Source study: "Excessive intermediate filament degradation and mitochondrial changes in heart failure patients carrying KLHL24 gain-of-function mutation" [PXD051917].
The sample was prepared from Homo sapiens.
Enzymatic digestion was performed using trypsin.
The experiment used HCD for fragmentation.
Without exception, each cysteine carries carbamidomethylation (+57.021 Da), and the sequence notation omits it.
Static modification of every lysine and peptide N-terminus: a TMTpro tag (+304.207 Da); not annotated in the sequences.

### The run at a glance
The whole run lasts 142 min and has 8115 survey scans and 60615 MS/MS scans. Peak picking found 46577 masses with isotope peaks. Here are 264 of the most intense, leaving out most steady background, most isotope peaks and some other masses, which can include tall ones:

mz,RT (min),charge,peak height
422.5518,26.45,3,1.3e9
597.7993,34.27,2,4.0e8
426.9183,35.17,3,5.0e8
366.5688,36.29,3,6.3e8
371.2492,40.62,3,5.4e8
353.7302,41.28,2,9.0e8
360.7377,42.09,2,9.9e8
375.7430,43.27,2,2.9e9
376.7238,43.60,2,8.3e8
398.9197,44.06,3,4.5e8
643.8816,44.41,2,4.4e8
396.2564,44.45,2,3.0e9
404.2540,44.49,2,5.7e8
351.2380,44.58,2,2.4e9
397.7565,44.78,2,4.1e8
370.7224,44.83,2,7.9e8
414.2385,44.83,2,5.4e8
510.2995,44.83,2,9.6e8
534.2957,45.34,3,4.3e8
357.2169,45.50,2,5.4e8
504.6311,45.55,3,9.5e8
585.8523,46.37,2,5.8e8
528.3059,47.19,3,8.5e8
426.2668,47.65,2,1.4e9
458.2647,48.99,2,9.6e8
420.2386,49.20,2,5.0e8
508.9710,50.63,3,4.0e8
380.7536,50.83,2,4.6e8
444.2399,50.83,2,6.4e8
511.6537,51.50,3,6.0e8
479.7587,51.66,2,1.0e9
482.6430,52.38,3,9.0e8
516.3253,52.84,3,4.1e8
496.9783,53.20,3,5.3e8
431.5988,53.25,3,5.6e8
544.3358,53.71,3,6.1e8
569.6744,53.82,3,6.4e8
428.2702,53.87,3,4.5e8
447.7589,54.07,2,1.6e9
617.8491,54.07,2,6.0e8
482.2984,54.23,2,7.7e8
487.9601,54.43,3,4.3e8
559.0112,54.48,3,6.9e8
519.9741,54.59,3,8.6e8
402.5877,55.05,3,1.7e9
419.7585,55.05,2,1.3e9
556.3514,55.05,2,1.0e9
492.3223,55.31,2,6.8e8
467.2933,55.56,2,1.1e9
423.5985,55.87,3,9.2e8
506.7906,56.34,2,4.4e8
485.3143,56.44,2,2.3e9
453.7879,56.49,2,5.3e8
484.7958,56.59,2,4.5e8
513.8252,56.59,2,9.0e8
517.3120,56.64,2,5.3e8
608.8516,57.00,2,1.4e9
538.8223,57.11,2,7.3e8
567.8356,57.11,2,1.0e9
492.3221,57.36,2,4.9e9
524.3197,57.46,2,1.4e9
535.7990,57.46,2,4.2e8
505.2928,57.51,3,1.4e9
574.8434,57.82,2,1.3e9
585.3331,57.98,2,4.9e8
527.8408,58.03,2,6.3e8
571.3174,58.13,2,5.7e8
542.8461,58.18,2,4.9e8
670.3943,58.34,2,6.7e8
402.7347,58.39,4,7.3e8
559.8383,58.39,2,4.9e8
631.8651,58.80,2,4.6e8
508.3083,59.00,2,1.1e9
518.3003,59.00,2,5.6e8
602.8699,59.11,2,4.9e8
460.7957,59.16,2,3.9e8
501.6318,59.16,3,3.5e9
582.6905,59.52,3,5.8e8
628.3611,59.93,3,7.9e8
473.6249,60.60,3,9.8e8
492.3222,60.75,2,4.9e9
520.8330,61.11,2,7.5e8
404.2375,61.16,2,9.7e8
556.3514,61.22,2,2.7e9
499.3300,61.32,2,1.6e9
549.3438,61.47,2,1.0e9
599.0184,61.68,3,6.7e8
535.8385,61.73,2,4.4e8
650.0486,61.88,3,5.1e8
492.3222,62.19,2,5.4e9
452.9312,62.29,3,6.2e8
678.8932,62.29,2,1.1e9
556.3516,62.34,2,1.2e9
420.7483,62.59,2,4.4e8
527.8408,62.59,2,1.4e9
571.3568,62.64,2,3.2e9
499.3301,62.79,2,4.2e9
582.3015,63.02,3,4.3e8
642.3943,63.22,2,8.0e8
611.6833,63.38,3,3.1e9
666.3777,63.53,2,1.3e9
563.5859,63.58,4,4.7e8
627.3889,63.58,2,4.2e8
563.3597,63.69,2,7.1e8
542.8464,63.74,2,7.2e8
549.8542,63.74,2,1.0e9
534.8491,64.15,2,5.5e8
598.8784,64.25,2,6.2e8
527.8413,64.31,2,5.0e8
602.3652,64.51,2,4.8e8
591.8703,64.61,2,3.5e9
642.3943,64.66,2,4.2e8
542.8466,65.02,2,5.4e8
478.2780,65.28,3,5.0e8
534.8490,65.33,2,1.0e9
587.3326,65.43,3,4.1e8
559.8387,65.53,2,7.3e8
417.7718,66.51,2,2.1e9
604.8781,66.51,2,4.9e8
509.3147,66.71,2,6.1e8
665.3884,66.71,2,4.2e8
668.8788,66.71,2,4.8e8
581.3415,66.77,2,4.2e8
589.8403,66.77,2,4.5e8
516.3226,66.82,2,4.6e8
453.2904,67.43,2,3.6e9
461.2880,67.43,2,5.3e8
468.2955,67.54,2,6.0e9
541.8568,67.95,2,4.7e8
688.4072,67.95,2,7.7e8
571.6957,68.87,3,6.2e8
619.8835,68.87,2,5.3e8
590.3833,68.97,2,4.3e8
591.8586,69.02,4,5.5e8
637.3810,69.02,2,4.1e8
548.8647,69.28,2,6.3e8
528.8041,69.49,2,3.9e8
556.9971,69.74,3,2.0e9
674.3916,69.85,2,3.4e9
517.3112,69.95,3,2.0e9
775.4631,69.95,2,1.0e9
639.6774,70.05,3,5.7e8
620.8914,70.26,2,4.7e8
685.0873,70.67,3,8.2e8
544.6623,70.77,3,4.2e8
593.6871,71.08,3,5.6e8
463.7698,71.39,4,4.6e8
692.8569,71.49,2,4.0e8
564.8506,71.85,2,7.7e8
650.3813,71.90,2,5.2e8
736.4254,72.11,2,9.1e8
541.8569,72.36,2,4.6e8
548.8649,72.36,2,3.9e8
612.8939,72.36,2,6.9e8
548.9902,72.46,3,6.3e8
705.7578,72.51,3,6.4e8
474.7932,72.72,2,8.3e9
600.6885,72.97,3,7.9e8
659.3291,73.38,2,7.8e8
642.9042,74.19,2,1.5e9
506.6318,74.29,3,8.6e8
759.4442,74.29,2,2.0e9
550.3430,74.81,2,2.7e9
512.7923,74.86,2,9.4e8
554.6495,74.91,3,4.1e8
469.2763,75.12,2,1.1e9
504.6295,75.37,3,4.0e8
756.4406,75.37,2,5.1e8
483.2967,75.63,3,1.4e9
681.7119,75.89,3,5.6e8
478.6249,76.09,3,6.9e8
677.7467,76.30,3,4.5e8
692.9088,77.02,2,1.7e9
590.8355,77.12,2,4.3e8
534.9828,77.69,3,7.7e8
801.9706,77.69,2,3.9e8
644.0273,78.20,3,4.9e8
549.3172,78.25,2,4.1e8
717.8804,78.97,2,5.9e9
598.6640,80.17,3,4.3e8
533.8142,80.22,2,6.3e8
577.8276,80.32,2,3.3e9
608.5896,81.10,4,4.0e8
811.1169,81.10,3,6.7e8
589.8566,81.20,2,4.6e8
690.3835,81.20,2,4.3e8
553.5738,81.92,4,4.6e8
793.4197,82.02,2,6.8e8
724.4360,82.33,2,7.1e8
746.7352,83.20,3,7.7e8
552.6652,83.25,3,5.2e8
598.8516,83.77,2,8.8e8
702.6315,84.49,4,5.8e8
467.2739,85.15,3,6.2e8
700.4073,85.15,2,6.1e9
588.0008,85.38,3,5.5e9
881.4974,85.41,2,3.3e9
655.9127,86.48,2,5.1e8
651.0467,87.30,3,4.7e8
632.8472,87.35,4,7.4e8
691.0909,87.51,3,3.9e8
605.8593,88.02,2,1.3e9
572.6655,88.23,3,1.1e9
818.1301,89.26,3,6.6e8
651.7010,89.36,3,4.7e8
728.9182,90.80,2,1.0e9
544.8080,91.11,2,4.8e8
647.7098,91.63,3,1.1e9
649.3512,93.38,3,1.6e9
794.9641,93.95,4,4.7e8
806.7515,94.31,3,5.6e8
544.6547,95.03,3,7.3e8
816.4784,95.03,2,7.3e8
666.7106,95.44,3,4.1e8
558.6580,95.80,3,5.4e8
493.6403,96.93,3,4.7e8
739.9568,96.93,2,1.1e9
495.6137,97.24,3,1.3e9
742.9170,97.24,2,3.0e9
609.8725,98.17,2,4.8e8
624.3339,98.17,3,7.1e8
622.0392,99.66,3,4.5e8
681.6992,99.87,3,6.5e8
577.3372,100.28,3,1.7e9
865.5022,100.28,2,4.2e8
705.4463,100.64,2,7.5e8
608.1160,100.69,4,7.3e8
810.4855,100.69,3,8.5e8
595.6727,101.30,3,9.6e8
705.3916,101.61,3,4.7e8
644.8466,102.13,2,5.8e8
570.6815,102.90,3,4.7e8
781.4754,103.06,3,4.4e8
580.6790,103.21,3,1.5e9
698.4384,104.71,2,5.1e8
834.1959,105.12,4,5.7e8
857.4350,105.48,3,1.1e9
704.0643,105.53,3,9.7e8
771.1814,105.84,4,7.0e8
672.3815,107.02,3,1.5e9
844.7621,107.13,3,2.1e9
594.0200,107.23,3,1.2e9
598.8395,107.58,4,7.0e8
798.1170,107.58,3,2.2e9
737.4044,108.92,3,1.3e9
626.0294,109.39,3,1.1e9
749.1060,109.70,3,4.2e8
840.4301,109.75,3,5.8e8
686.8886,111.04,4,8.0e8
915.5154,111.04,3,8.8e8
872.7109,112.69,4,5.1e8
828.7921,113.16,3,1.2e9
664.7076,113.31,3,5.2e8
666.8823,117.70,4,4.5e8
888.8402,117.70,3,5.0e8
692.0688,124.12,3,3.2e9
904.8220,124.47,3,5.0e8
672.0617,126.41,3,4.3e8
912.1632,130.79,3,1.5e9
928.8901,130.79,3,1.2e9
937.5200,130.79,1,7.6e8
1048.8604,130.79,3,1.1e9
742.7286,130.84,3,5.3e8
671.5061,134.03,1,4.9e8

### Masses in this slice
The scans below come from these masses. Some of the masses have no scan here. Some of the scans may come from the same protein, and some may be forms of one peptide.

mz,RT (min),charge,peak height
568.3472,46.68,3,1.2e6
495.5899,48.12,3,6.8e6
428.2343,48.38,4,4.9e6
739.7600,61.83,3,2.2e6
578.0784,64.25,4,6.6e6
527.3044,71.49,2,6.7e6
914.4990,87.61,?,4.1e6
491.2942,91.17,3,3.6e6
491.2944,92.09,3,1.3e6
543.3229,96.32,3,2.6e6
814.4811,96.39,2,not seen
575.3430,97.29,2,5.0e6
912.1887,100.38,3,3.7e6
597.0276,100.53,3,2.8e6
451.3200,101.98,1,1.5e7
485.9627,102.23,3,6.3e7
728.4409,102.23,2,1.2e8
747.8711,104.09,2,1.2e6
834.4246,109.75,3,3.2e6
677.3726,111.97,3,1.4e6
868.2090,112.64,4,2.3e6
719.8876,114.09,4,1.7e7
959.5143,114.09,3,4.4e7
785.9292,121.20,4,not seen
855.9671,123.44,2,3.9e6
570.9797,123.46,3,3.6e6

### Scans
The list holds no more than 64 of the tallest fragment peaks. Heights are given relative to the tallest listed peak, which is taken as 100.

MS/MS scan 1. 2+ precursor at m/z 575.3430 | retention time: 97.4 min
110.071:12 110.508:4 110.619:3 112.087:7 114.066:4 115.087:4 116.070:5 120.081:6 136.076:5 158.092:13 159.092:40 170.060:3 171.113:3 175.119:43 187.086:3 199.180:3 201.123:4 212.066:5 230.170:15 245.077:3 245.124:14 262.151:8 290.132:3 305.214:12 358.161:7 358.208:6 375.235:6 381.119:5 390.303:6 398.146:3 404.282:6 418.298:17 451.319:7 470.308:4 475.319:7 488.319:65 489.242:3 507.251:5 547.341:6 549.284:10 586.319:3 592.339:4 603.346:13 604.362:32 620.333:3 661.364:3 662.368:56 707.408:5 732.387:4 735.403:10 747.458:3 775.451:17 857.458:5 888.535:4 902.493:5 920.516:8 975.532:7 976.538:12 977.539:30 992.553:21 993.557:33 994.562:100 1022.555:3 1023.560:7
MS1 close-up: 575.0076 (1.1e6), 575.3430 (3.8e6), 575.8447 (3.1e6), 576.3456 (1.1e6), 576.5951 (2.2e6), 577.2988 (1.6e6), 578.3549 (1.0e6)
First choice: LEDILSR
Posterior probability: 50%
Other possibilities: IEDLISR (confidence 50%)
The I/L forms fit the peaks equally well.
Protein: Synaptonemal complex central element protein 1-like (SYCE1L, A8MT33) (or a close relative)
Fragment assignments under the best match: imm. R-NH3 (112.087) | y(1)-NH3 (158.092) | y(1) (175.119) | y(2)-NH3 (245.124) | y(2) (262.151) | tag ion (305.214) | internal-EDI (358.161) | y(3)-NH3 (358.208) | y(3) (375.235) | a(1) (390.303) | b(1) (418.298) | y(4)-H2O (470.308) | y(4) (488.319) | b(2) (547.341) | y(5)-NH3 (586.319) | y(5) (603.346) | b(3) (662.368) | y(6) (732.387) | a(4) (747.458) | b(4) (775.451) | b(5) (888.535)

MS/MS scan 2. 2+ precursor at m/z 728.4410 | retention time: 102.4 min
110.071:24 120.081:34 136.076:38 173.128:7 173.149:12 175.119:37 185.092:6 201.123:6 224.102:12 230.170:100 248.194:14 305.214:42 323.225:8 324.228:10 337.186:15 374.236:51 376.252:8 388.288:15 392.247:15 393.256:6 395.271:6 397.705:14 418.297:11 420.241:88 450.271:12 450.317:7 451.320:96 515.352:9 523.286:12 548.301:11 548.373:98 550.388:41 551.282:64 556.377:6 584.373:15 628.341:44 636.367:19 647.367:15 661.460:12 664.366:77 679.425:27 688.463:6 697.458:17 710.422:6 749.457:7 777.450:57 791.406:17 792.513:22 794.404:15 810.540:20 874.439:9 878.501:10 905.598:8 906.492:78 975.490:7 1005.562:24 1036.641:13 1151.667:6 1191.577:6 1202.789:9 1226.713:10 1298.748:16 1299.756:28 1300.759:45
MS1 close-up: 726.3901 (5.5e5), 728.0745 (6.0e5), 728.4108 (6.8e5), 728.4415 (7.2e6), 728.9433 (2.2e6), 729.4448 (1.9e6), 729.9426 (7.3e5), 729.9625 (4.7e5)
First choice: DMLLEVK
Posterior probability: 99%
Other possibilities: none
Protein: Hexokinase-1 (HK1, P19367)
Fragment assignments: tag ion (305.214) | a(1) (392.247) | b(1) (420.241) | y(1) (451.320) | a(2) (523.286) | y(2) (550.388) | b(2) (551.282) | a(3) (636.367) | b(3) (664.366) | y(3) (679.425) | a(4) (749.457) | b(4) (777.450) | y(4) (792.513) | a(5) (878.501) | y(5) (905.598) | b(5) (906.492) | b(6) (1005.562) | y(6) (1036.641)

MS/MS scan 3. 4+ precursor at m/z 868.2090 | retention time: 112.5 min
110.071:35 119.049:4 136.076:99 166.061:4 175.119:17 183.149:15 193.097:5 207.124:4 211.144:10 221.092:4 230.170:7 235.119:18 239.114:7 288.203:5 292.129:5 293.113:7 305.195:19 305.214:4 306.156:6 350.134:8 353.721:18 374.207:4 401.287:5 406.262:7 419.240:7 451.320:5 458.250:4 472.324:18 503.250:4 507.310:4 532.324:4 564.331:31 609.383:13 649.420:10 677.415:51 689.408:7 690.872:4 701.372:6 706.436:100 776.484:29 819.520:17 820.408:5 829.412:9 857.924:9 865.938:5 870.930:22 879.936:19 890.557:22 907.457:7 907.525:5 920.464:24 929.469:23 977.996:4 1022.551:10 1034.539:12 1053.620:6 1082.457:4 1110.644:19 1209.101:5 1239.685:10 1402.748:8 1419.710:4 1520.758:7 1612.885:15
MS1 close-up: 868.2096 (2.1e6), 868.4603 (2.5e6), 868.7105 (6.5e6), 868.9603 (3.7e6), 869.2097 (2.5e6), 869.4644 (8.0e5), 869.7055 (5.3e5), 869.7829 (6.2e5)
First choice: TTGIVMDS[Dehydrated]GDGVTHTVPIYEGYALPHAILR
Posterior probability: 50%
Other possibilities: TTGIVMDSGD[Dehydrated]GVTHTVPIYEGYALPHAILR (confidence 20%); TTGIVMDSGDGVT[Dehydrated]HTVPIYEGYALPHAILR (confidence 15%)
Localization is not certain.
Protein: Actin, cytoplasmic 2 (ACTG1, P63261) (or a close relative)
Fragment assignments under the best match: imm. H (110.071) | imm. Y (136.076) | y(1) (175.119) | internal-PI-CO (183.149) | internal-GY-CO (193.097) | internal-PH-CO (207.124) | internal-PI (211.144) | internal-GY (221.092) | internal-PH (235.119) | internal-TH (239.114) | y(2) (288.203) | internal-GYA (292.129) | internal-YE (293.113) | y(5)^2 (305.195) | tag ion (305.214) | internal-PHA (306.156) | internal-YEG (350.134) | y(6)^2 (353.721) | internal-PIY (374.207) | y(3) (401.287) | b(1) (406.262) | internal-ALPH (419.240) | y(4) (472.324) | internal-PIYE (503.250) | b(2) (507.310) | internal-PHAIL (532.324) | b(3) (564.331) | y(5) (609.383) | a(4) (649.420) | b(4) (677.415) | y(6)-NH3 (689.408) | y(6) (706.436) | b(5) (776.484) | y(7) (819.520) | b(14)-H2O^2 (820.408) | b(14)^2 (829.412) | b(15)-H2O^2 (870.930) | b(15)^2 (879.936) | y(8) (890.557) | b(6) (907.525) | b(16)-H2O^2 (920.464) | b(16)^2 (929.469) | b(17)^2 (977.996) | b(7) (1022.551) | b(18)^2 (1034.539) | y(9) (1053.620) | y(10) (1110.644) | b(21)^2 (1209.101) | y(11) (1239.685) | y(12) (1402.748) | b(12) (1419.710) | b(13) (1520.758) | y(14) (1612.885)

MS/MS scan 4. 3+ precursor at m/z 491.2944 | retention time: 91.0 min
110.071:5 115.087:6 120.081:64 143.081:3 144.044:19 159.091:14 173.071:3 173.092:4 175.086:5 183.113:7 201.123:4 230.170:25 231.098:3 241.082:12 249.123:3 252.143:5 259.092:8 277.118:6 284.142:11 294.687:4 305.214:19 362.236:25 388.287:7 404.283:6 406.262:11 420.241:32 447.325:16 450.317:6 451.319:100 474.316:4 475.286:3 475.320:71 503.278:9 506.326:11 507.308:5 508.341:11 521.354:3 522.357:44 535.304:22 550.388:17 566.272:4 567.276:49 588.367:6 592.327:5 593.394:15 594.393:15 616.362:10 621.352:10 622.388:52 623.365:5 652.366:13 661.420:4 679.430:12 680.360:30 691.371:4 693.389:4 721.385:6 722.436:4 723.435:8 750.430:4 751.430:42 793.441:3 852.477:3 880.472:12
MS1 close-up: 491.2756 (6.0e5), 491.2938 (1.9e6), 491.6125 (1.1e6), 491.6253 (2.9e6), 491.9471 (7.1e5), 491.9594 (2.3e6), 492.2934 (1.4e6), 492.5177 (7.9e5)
Relative to scan 2, this peptide measures about 15.99 Da heavier. The peaks in common include that scan's b(1), y(1), y(2) and y(3). Shifted by that mass: that scan's b(2) to 567.276, b(3) to 680.360, b(4) to 793.441.
First choice: DM[Oxidation]LLEVK
Posterior probability: 99%
Other possibilities: none
Protein: Hexokinase-1 (HK1, P19367)
Fragment assignments: tag ion (305.214) | b(1) (420.241) | y(1) (451.319) | b(2)-CH4SO (503.278) | y(2) (550.388) | b(2) (567.276) | b(3)-CH4SO (616.362) | a(3) (652.366) | y(3)-H2O (661.420) | y(3) (679.430) | b(3) (680.360) | b(4) (793.441)

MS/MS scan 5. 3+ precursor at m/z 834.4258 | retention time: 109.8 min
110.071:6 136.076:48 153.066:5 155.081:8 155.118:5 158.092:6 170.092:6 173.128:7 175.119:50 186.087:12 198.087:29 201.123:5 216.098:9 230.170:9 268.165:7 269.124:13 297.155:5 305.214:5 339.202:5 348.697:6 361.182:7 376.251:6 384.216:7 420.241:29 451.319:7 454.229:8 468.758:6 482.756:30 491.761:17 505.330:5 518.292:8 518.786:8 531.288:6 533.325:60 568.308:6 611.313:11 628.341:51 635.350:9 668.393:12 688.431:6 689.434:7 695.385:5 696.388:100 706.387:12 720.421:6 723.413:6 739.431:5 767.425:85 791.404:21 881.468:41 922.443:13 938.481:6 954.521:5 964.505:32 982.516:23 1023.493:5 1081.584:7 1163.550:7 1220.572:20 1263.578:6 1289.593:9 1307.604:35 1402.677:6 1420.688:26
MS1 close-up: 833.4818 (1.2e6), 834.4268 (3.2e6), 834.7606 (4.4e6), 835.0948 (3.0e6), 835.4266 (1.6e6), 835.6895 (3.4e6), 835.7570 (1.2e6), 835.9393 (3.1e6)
First choice: DLYANTVLSGGT[Dehydrated]TMYPGIADR
Posterior probability: 80%
Other possibilities: none
Protein: Actin, cytoplasmic 2 (ACTG1, P63261) (or a close relative), if the peptide is right
Fragment assignments: imm. Y (136.076) | internal-PG (155.081) | y(1)-NH3 (158.092) | internal-TV-CO (173.128) | y(1) (175.119) | internal-AN (186.087) | internal-GGT[Dehydrated] (198.087) | internal-TV (201.123) | internal-NT (216.098) | internal-PGI (268.165) | tag ion (305.214) | internal-PGIA (339.202) | y(3) (361.182) | b(1) (420.241) | internal-PGIAD (454.229) | a(2) (505.330) | y(5) (531.288) | b(2) (533.325) | y(6)-NH3 (611.313) | y(6) (628.341) | a(3) (668.393) | b(3) (696.388) | a(4) (739.431) | b(4) (767.425) | y(7) (791.404) | b(5) (881.468) | y(8) (922.443) | a(6) (954.521) | b(6)-H2O (964.505) | b(6) (982.516) | y(9) (1023.493) | b(7) (1081.584) | y(11) (1163.550) | y(12) (1220.572) | y(13)-H2O (1289.593) | y(13) (1307.604) | y(14)-H2O (1402.677) | y(14) (1420.688)

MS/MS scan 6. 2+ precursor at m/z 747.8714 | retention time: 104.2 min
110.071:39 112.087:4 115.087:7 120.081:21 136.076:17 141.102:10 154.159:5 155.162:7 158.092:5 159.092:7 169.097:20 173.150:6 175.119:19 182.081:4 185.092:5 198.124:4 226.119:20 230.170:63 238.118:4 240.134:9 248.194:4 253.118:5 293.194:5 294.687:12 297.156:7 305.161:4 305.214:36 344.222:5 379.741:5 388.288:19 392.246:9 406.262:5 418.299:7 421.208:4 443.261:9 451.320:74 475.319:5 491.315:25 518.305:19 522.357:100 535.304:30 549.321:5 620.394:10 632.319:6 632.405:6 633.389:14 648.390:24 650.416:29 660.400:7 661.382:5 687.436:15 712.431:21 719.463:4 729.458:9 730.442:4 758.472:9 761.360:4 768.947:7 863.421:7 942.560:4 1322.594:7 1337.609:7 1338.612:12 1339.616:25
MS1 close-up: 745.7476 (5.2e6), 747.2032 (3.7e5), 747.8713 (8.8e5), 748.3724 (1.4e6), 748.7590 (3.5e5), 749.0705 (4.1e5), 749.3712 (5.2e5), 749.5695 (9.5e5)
First choice: WNEEFYFR
Posterior probability: 90%
Other possibilities: none
Protein: E3 ubiquitin-protein ligase NEDD4-like (NEDD4L, Q96PU5)
Fragment assignments: imm. R-NH3 (112.087) | imm. F (120.081) | imm. Y (136.076) | y(1)-NH3 (158.092) | imm. W (159.092) | y(1) (175.119) | y(2)-NH3 (305.161) | tag ion (305.214) | y(4) (632.319) | y(5) (761.360) | b(4) (863.421)

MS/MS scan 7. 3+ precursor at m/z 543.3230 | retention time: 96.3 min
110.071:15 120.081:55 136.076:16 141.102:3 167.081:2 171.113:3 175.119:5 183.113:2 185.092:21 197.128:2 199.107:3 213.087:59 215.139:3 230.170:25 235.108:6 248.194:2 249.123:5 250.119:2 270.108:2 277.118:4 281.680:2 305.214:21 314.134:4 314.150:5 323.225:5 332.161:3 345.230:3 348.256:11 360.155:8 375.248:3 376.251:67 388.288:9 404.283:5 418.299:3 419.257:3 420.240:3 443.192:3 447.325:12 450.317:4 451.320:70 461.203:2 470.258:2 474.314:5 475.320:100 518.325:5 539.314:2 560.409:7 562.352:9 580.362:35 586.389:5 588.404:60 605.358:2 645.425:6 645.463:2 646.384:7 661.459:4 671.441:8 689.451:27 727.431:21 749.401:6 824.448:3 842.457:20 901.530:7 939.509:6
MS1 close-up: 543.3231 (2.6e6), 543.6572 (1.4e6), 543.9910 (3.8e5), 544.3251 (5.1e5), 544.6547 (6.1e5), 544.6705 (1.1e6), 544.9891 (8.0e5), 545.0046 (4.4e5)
First choice: AVITPDFEK
Posterior probability: 99%
Other possibilities: none
Protein: Deoxynucleotidyltransferase terminal-interacting protein 2 (DNTTIP2, Q5QJE6)
Fragment assignments: imm. F (120.081) | internal-TP-CO (171.113) | internal-PD-CO (185.092) | internal-IT-H2O (197.128) | internal-TP (199.107) | internal-PD (213.087) | internal-IT (215.139) | internal-FE-CO (249.123) | internal-FE (277.118) | y(2)-H2O^2 (281.680) | tag ion (305.214) | internal-TPD (314.134) | a(1) (348.256) | internal-PDF (360.155) | b(1) (376.251) | a(2) (447.325) | y(1) (451.320) | internal-TPDF (461.203) | y(5)^2 (470.258) | b(2) (475.320) | a(3) (560.409) | y(2)-H2O (562.352) | y(2) (580.362) | b(3) (588.404) | a(4) (661.459) | b(4)-H2O (671.441) | b(4) (689.451) | y(3) (727.431) | y(4)-H2O (824.448) | y(4) (842.457) | b(6) (901.530) | y(5) (939.509)

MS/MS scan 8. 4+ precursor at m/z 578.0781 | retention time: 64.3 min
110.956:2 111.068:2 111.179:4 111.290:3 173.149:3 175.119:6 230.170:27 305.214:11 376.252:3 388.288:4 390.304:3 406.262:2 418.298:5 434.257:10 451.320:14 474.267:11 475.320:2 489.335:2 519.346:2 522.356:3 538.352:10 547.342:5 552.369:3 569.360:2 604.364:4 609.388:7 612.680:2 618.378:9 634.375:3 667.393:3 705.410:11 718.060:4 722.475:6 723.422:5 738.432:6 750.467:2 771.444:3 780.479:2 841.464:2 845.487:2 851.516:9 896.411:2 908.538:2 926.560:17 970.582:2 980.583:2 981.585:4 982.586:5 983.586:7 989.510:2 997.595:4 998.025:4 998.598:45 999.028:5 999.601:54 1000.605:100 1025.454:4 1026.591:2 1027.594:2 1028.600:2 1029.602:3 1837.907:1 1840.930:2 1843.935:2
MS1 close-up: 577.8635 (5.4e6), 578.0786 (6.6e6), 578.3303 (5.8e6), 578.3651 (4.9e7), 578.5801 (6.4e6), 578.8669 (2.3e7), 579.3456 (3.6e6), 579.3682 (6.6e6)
First choice: KKDEGSYDLGER
Posterior probability: 80%
Other possibilities: LEQEEQQRLAELSK (confidence 15%)
The evidence is split between these peptides.
Protein: Syndecan-2 (SDC2, P34741), if the peptide is right
Fragment assignments under the best match: y(1) (175.119) | tag ion (305.214) | y(4) (474.267) | b(8)^3 (612.680) | y(8) (896.411) | y(9) (1025.454)

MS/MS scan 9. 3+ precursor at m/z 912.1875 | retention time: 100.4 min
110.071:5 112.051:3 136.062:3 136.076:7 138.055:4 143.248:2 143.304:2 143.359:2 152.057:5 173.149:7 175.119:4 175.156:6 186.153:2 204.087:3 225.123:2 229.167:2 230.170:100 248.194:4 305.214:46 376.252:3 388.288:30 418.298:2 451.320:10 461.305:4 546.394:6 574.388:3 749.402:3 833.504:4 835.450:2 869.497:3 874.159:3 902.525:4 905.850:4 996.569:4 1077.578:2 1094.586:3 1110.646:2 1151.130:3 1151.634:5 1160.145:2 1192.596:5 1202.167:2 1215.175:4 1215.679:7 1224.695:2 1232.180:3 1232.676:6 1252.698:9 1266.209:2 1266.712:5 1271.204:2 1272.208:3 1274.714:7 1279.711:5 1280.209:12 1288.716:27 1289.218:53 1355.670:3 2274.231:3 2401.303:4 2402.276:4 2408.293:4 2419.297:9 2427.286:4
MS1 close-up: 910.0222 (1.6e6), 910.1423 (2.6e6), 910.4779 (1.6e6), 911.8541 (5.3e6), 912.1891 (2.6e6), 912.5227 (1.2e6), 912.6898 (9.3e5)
First choice: none found

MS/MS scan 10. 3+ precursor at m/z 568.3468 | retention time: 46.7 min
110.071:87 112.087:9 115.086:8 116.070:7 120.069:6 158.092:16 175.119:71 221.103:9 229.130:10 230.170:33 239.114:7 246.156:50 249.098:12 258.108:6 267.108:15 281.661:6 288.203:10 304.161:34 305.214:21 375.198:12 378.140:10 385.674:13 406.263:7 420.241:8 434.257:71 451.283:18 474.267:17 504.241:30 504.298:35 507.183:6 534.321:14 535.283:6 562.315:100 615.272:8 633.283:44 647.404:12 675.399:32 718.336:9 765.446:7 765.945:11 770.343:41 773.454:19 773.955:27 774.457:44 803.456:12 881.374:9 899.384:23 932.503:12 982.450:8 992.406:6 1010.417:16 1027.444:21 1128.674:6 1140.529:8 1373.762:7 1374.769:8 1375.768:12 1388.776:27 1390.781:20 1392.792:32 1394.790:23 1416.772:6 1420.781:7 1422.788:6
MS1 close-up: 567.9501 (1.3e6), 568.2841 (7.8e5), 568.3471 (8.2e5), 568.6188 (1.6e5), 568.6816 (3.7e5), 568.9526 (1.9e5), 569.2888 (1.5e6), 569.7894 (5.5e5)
First choice: EQLLSERRLVR
Posterior probability: 50%
Other possibilities: none
Protein: Synaptonemal complex central element protein 1-like (SYCE1L, A8MT33), if the peptide is right
Fragment assignments: imm. R-NH3 (112.087) | y(1)-NH3 (158.092) | y(1) (175.119) | tag ion (305.214) | a(1) (406.263) | b(1) (434.257) | a(2) (534.321) | b(2) (562.315) | a(3) (647.404) | b(3) (675.399)

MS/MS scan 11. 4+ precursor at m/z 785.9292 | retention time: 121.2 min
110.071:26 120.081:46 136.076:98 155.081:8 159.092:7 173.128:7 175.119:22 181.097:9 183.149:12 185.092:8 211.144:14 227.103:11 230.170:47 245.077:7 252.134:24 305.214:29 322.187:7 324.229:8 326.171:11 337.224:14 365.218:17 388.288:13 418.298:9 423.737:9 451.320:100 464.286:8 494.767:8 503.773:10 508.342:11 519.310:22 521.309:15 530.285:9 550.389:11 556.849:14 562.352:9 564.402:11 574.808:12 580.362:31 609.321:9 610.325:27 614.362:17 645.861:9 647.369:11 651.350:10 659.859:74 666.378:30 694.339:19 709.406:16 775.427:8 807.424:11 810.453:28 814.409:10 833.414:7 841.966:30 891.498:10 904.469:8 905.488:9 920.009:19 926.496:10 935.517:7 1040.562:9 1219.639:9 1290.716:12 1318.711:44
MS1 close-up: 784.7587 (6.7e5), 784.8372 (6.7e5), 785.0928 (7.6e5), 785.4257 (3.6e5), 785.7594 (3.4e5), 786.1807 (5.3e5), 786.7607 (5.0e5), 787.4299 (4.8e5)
First choice: CLRGEEVAVPPGLVGYVMVTEEK
Posterior probability: 99%
Other possibilities: none
Protein: Ribonuclease H2 subunit C (RNASEH2C, Q8TDP1)
Fragment assignments: imm. Y (136.076) | internal-PG (155.081) | internal-PPG (252.134) | tag ion (305.214) | internal-AVPP (365.218) | y(1) (451.320) | internal-PPGLV (464.286) | internal-PPGLVG (521.309) | y(2)-H2O (562.352) | b(7)^2 (574.808) | y(2) (580.362) | b(8)^2 (610.325) | b(9)-NH3^2 (651.350) | b(9)^2 (659.859) | y(3) (709.406) | y(4) (810.453) | b(13)^2 (841.966) | b(14)^2 (891.498) | b(15)^2 (920.009) | y(6) (1040.562) | b(8) (1219.639) | a(9) (1290.716) | b(9) (1318.711)

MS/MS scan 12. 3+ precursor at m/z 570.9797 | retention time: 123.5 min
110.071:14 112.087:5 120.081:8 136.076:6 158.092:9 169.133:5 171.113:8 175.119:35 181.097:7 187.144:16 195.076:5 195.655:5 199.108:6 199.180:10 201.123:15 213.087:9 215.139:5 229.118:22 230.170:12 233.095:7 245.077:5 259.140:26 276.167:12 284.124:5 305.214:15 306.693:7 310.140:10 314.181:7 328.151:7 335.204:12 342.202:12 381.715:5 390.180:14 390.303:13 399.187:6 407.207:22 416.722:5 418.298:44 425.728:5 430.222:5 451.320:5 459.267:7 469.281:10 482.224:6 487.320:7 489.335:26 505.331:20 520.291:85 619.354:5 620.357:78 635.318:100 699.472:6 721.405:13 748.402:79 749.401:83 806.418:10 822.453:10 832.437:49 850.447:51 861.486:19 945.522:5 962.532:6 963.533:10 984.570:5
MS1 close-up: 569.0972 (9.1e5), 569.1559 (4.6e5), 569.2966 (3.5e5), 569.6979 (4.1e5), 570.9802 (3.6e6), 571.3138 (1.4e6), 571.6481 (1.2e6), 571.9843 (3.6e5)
First choice: LSDETLIDIMTR
Posterior probability: 99%
Other possibilities: none
Protein: Hexokinase-1 (HK1, P19367)
Fragment assignments: imm. R-NH3 (112.087) | y(1)-NH3 (158.092) | y(1) (175.119) | internal-TL-CO (187.144) | internal-ID-CO (201.123) | internal-TL (215.139) | internal-ID (229.118) | internal-MT (233.095) | internal-DE (245.077) | y(2)-NH3 (259.140) | y(2) (276.167) | tag ion (305.214) | internal-LID (342.202) | y(3)-NH3 (390.180) | a(1) (390.303) | y(3) (407.207) | b(1) (418.298) | b(2)-H2O (487.320) | b(2) (505.331) | y(4) (520.291) | b(3) (620.357) | y(5) (635.318) | a(4) (721.405) | y(6) (748.402) | b(4) (749.401) | a(5) (822.453) | b(5)-H2O (832.437) | b(5) (850.447) | y(7) (861.486) | b(6)-H2O (945.522) | y(8) (962.532) | b(6) (963.533)

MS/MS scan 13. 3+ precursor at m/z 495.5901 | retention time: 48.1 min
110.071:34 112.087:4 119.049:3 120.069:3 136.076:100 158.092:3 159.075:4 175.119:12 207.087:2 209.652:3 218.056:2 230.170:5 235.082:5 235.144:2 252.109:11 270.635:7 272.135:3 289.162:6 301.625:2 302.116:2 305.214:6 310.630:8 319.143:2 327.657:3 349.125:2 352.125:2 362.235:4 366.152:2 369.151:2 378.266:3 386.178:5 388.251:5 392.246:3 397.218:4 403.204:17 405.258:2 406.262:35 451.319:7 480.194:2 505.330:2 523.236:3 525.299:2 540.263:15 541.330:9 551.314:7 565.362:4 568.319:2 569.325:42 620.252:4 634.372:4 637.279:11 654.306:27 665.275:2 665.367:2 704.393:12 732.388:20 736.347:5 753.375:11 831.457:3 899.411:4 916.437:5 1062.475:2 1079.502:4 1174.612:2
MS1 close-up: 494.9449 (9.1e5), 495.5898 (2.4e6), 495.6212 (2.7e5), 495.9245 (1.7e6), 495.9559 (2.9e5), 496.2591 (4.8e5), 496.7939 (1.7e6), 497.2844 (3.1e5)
First choice: TYYVNHNNR
Posterior probability: 99%
Other possibilities: none
Protein: E3 ubiquitin-protein ligase NEDD4-like (NEDD4L, Q96PU5)
Fragment assignments: imm. H (110.071) | imm. R-NH3 (112.087) | imm. Y (136.076) | y(1)-NH3 (158.092) | y(1) (175.119) | internal-NH (252.109) | y(4)^2 (270.635) | y(2)-NH3 (272.135) | y(2) (289.162) | tag ion (305.214) | y(5)-NH3^2 (319.143) | y(5)^2 (327.657) | internal-NHN (366.152) | a(1) (378.266) | y(3)-NH3 (386.178) | y(3) (403.204) | b(1) (406.262) | internal-NHNN (480.194) | y(4)-NH3 (523.236) | y(4) (540.263) | a(2) (541.330) | b(2)-H2O (551.314) | b(2) (569.325) | y(5)-NH3 (637.279) | y(5) (654.306) | a(3) (704.393) | b(3) (732.388) | y(6)-NH3 (736.347) | y(6) (753.375) | b(4) (831.457) | y(7)-NH3 (899.411) | y(7) (916.437) | y(8)-NH3 (1062.475) | y(8) (1079.502)

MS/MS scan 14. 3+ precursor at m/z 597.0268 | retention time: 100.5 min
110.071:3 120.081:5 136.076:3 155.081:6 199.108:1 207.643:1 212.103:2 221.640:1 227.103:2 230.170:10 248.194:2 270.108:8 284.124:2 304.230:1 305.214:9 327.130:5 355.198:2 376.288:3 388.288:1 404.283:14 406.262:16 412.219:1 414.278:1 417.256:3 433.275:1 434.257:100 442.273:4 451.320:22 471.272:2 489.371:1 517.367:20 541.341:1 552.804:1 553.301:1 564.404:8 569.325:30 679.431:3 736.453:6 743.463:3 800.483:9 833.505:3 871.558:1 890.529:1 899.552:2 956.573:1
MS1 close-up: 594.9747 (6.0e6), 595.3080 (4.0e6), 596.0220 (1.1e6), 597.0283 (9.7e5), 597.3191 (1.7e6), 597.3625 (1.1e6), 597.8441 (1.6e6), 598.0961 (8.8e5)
First choice: VLPEGVGPGDIK
Posterior probability: 99%
Other possibilities: none
Protein: MHC class II regulatory factor RFX1 (RFX1, P22670)
Fragment assignments: internal-GPG (212.103) | internal-PGD (270.108) | internal-PEG (284.124) | tag ion (305.214) | internal-GPGD (327.130) | a(1) (376.288) | b(1) (404.283) | y(5)^2 (417.256) | y(1) (451.320) | a(2) (489.371) | b(2) (517.367) | y(2) (564.404) | y(3) (679.431) | y(4) (736.453) | b(4) (743.463) | b(5) (800.483) | y(5) (833.505) | a(6) (871.558) | y(6) (890.529) | b(6) (899.552) | b(7) (956.573)

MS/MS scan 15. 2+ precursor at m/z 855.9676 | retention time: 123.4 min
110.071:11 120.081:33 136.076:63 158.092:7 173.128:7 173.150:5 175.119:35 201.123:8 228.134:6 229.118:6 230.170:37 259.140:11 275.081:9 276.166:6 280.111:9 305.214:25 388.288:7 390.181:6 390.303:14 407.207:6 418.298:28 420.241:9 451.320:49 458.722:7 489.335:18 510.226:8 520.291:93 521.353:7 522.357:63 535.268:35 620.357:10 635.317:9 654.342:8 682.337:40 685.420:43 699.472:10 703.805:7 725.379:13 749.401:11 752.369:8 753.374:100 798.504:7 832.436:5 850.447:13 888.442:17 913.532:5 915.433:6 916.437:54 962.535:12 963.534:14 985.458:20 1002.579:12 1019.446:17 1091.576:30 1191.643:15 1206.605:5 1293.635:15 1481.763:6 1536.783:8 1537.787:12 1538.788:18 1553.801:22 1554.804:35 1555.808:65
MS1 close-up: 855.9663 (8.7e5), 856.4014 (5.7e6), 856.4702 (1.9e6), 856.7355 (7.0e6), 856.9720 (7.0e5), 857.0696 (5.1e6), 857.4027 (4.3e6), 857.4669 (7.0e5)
The same neutral mass as scan 12, in a different charge state and at about the same time. Shared peaks include scan 12's b(5), b(6), y(1), y(2), y(3), y(4), y(5) and y(8).
First choice: LSDETLIDIMTR
Posterior probability: 99%
Other possibilities: none
Protein: Hexokinase-1 (HK1, P19367)
Fragment assignments: y(1)-NH3 (158.092) | y(1) (175.119) | y(2)-NH3 (259.140) | y(2) (276.166) | tag ion (305.214) | y(3)-NH3 (390.181) | a(1) (390.303) | y(3) (407.207) | b(1) (418.298) | y(4) (520.291) | b(3) (620.357) | y(5) (635.317) | b(4) (749.401) | b(5)-H2O (832.436) | b(5) (850.447) | y(8) (962.535) | b(6) (963.534) | y(9) (1091.576) | b(8) (1191.643) | y(10) (1206.605) | y(11) (1293.635)

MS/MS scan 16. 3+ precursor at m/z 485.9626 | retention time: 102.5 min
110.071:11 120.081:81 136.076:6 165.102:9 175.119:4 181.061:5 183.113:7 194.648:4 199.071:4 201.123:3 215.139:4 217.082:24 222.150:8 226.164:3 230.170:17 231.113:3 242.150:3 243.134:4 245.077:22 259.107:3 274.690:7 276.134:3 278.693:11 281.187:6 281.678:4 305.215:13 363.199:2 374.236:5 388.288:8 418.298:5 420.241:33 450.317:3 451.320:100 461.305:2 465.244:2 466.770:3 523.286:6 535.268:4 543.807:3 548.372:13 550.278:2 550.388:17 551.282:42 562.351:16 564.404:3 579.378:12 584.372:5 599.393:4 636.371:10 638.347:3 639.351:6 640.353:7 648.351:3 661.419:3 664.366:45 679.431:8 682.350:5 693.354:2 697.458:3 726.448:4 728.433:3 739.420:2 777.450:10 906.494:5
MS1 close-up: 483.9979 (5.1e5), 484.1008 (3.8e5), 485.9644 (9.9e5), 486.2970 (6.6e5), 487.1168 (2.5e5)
Same neutral mass as scan 2, in a different charge state and at about the same time. Recurring here: that scan's b(1), b(2), b(3), b(4), b(5), y(1), y(2) and y(3).
First choice: DMLLEVK
Posterior probability: 99%
Other possibilities: none
Protein: Hexokinase-1 (HK1, P19367)
Fragment assignments: internal-LE-CO (215.139) | y(1)^2 (226.164) | internal-LE (243.134) | tag ion (305.215) | b(1) (420.241) | y(1) (451.320) | a(2) (523.286) | y(2) (550.388) | b(2) (551.282) | a(3) (636.371) | y(3)-H2O (661.419) | b(3) (664.366) | y(3) (679.431) | b(4) (777.450) | b(5) (906.494)

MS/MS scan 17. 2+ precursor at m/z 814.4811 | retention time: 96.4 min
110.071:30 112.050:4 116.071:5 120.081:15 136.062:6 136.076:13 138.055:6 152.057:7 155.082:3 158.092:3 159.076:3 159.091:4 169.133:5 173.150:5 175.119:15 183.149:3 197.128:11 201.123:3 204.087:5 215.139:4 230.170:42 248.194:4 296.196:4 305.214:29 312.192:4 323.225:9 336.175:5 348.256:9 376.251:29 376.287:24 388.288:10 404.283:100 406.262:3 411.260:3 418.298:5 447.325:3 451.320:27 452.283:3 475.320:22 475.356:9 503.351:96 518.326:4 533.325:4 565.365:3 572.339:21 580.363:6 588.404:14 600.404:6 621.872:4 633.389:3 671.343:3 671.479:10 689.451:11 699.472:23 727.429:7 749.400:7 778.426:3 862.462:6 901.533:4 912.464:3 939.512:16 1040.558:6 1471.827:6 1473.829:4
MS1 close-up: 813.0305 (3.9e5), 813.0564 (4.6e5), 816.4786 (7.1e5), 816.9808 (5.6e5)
Same neutral mass as scan 7, in a different charge state and at about the same time. Recurring here: scan 7's b(2), b(3), b(4), b(6), y(1), y(2), y(3) and y(5).
First choice: AVITPDFEK
Posterior probability: 99%
Other possibilities: none
Protein: Deoxynucleotidyltransferase terminal-interacting protein 2 (DNTTIP2, Q5QJE6)
Fragment assignments: imm. F (120.081) | tag ion (305.214) | internal-ITP (312.192) | a(1) (348.256) | b(1) (376.251) | internal-VITP (411.260) | a(2) (447.325) | y(1) (451.320) | b(2) (475.320) | y(2) (580.363) | b(3) (588.404) | b(4) (689.451) | y(3) (727.429) | b(6) (901.533) | y(5) (939.512) | y(6) (1040.558)

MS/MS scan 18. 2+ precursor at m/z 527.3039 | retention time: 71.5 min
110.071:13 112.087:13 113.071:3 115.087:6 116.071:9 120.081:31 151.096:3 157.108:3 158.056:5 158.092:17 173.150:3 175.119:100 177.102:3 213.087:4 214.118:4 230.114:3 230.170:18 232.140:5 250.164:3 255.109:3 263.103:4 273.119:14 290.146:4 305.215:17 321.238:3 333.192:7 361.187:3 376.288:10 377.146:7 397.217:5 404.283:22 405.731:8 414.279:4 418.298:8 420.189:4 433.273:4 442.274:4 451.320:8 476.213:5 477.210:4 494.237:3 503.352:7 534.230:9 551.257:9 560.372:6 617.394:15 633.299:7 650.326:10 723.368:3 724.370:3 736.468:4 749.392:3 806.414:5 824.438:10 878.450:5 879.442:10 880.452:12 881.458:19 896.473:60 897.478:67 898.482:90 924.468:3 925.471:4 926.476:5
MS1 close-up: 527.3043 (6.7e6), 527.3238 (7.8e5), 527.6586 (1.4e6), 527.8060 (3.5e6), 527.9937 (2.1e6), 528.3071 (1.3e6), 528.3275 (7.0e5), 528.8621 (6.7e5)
First choice: VVGGFDR
Posterior probability: 99%
Other possibilities: none
Protein: 28S rRNA (cytosine(4447)-C(5))-methyltransferase (NOP2, P46087)
Fragment assignments: imm. R-NH3 (112.087) | imm. F (120.081) | y(1)-H2O (157.108) | y(1)-NH3 (158.092) | y(1) (175.119) | internal-VGG (214.118) | y(2)-NH3 (273.119) | y(2) (290.146) | tag ion (305.215) | internal-VGGF (361.187) | a(1) (376.288) | internal-GGFD (377.146) | b(1) (404.283) | y(3)-NH3 (420.189) | y(4)-NH3 (477.210) | y(4) (494.237) | b(2) (503.352) | y(5)-NH3 (534.230) | y(5) (551.257) | b(3) (560.372) | b(4) (617.394) | y(6)-NH3 (633.299) | y(6) (650.326)

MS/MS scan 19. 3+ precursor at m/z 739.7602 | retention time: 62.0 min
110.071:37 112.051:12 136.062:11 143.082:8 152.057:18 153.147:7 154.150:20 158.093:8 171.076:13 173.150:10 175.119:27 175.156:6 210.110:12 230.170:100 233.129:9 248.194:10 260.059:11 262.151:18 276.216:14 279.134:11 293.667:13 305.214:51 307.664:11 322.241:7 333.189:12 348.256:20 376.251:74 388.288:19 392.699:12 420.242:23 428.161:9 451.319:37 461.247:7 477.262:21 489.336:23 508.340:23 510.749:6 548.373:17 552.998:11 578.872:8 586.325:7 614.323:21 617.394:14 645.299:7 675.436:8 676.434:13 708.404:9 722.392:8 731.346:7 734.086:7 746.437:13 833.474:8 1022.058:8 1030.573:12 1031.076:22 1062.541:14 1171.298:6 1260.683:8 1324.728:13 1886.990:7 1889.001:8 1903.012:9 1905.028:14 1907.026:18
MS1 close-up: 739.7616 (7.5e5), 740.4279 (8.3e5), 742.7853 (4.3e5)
First choice: AIQESNDTNKGK
Posterior probability: 99%
Other possibilities: none
Protein: UPF0729 protein C18orf32 (C18orf32, Q8TCD1)
Fragment assignments: tag ion (305.214) | a(1) (348.256) | b(1) (376.251) | y(1) (451.319) | b(2) (489.336) | y(2) (508.340) | b(3) (617.394) | prec-NH3^3 (734.086) | b(4) (746.437) | b(5) (833.474) | b(7) (1062.541)

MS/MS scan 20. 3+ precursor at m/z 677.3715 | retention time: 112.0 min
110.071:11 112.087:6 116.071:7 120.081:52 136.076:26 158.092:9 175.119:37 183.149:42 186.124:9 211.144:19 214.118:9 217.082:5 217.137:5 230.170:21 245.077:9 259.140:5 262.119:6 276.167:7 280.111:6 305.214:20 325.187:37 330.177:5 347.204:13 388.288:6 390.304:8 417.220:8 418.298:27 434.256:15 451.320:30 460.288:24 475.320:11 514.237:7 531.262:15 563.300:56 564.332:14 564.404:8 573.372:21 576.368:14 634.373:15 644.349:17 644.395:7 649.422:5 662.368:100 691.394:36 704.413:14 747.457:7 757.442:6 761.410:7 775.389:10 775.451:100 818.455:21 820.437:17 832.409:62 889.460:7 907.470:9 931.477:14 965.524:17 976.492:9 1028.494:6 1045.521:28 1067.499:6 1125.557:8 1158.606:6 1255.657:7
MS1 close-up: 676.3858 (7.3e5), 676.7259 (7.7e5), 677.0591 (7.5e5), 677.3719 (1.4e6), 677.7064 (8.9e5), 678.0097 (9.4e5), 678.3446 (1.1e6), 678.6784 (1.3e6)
First choice: EEVLPINVGMLNGGQR
Posterior probability: 99%
Other possibilities: none
Protein: Triacylglycerol hydrolase DDHD2 (DDHD2, O94830)
Fragment assignments: imm. R-NH3 (112.087) | y(1)-NH3 (158.092) | y(1) (175.119) | internal-LP-CO (183.149) | internal-NV-CO (186.124) | internal-LP (211.144) | internal-NV (214.118) | tag ion (305.214) | internal-PIN (325.187) | y(4) (417.220) | b(1) (434.256) | y(5)-NH3 (514.237) | y(5) (531.262) | b(2) (563.300) | a(3) (634.373) | y(6) (644.349) | b(3) (662.368) | a(4) (747.457) | b(4)-H2O (757.442) | y(7) (775.389) | b(4) (775.451) | y(8) (832.409) | y(9) (931.477) | y(10)-NH3 (1028.494) | y(10) (1045.521) | y(11) (1158.606) | y(12) (1255.657)
Apparently also in the isolation window: LGTDESCFNMILATR/3 at m/z 678.01, with y(2) (276.167) | y(3) (347.204) | y(4) (460.288) | b(2) (475.320) | y(5) (573.372) | b(3) (576.368) | b(4) (691.394) | y(6) (704.413) | y(7) (818.455) | b(5) (820.437) | b(6) (907.470) | y(8) (965.524) | b(7) (1067.499) | y(9) (1125.557)

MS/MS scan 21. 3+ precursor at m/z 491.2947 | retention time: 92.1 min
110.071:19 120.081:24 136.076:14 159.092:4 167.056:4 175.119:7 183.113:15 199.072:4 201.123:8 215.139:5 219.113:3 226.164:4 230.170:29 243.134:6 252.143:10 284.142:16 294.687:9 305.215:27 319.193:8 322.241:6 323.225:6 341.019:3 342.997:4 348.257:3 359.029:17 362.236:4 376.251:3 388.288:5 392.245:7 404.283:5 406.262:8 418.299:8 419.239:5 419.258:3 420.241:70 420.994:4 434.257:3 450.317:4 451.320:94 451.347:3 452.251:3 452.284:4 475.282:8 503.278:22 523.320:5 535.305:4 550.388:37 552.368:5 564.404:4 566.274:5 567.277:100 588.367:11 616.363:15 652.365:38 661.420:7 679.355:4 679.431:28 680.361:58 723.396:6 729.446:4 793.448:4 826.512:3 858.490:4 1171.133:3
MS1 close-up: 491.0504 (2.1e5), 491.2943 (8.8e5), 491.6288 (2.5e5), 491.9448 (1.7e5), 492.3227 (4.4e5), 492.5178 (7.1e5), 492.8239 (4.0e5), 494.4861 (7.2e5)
Same precursor as scan 4. The peaks in common include scan 4's b(1), b(2), b(3), b(4), y(1), y(2) and y(3).
First choice: DM[Oxidation]LLEVK
Posterior probability: 99%
Other possibilities: none
Protein: Hexokinase-1 (HK1, P19367)
Fragment assignments: internal-LE-CO (215.139) | y(1)^2 (226.164) | internal-LE (243.134) | tag ion (305.215) | a(1) (392.245) | b(1) (420.241) | y(1) (451.320) | b(2)-CH4SO (503.278) | y(2) (550.388) | b(2) (567.277) | b(3)-CH4SO (616.363) | a(3) (652.365) | y(3)-H2O (661.420) | y(3) (679.431) | b(3) (680.361) | b(4)-CH4SO (729.446) | b(4) (793.448) | b(5)-CH4SO (858.490)

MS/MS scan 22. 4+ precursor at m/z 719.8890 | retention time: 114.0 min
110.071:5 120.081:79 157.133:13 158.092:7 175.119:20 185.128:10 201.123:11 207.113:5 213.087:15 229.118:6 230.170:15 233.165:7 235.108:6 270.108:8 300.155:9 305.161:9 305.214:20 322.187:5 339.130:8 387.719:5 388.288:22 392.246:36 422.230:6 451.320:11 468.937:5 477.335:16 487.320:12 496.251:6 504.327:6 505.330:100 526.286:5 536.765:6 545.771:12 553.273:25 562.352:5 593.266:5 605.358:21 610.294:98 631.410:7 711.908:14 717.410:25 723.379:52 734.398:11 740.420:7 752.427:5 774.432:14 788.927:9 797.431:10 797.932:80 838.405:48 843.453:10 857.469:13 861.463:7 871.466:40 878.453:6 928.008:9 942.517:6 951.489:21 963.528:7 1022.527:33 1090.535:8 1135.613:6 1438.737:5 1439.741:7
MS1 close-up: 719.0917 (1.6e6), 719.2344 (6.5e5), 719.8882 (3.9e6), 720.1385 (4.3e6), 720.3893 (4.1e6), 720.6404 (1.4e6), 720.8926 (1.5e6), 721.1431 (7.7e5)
First choice: SIPDGSEKGDFIALDLGGSSFR
Posterior probability: 99%
Other possibilities: none
Protein: Hexokinase-1 (HK1, P19367)
Fragment assignments: imm. F (120.081) | internal-IA-CO (157.133) | y(1)-NH3 (158.092) | y(1) (175.119) | internal-IA (185.128) | internal-LD-CO (201.123) | internal-SF-CO (207.113) | internal-PD (213.087) | internal-LD (229.118) | internal-SF (235.108) | internal-PDG (270.108) | internal-ALD (300.155) | y(2)-NH3 (305.161) | tag ion (305.214) | y(2) (322.187) | b(1) (392.246) | a(2) (477.335) | b(2)-H2O (487.320) | y(4) (496.251) | b(2) (505.330) | y(5) (553.273) | internal-EK (562.352) | y(6)-NH3 (593.266) | internal-KGD (605.358) | y(6) (610.294) | b(8)^2 (711.908) | b(4) (717.410) | y(7) (723.379) | internal-EKGD (734.398) | b(9)^2 (740.420) | internal-KGDF (752.427) | b(5) (774.432) | b(10)-H2O^2 (788.927) | b(10)^2 (797.932) | y(8) (838.405) | b(6)-H2O (843.453) | b(6) (861.463) | b(11)^2 (871.466) | b(12)^2 (928.008) | y(9) (951.489) | b(13)^2 (963.528) | y(10) (1022.527) | y(11) (1135.613)

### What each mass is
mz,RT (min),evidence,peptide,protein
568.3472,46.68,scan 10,EQLLSERRLVR (only a guess),"SYCE1L, if the peptide is right"
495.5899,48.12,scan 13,TYYVNHNNR,NEDD4L
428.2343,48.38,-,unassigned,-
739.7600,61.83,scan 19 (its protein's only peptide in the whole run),AIQESNDTNKGK,C18orf32 (rests on one peptide)
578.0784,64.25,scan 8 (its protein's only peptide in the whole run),KKDEGSYDLGER (uncertain),"SDC2, if the peptide is right (rests on one peptide)"
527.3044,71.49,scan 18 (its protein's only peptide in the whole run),VVGGFDR,NOP2 (rests on one peptide)
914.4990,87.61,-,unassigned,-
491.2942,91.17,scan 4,DM[Oxidation]LLEVK,HK1
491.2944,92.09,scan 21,DM[Oxidation]LLEVK,HK1
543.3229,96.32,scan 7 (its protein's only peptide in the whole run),AVITPDFEK,DNTTIP2 (rests on one peptide)
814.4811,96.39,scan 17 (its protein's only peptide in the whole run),AVITPDFEK,DNTTIP2 (rests on one peptide)
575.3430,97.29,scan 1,LEDILSR (I or L uncertain),SYCE1L (or a close relative)
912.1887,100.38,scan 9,unassigned,-
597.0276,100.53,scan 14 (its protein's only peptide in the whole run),VLPEGVGPGDIK,RFX1 (rests on one peptide)
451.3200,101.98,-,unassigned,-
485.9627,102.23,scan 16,DMLLEVK,HK1
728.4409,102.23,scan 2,DMLLEVK,HK1
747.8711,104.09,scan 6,WNEEFYFR,NEDD4L
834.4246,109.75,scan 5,DLYANTVLSGGT[Dehydrated]TMYPGIADR (uncertain),"ACTG1 (or a close relative), if the peptide is right"
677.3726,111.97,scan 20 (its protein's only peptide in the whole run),EEVLPINVGMLNGGQR,DDHD2 (rests on one peptide)
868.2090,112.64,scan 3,TTGIVMDS[Dehydrated]GDGVTHTVPIYEGYALPHAILR (site uncertain),ACTG1 (or a close relative)
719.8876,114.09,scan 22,SIPDGSEKGDFIALDLGGSSFR,HK1
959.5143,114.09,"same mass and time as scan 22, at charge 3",SIPDGSEKGDFIALDLGGSSFR,HK1
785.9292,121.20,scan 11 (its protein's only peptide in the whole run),CLRGEEVAVPPGLVGYVMVTEEK,RNASEH2C (rests on one peptide)
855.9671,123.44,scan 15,LSDETLIDIMTR,HK1
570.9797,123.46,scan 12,LSDETLIDIMTR,HK1

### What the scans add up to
- Scans 2, 4, 12, 15, 16, 21 and 22: 3 peptides of Hexokinase-1 (HK1, P19367). These scans cover residues 31-42, 70-91 and 482-488 of its 917 residues.
- Scans 6 and 13: 2 peptides of E3 ubiquitin-protein ligase NEDD4-like (NEDD4L, Q96PU5). These scans cover residues 74-81 and 209-217 of its 975 residues.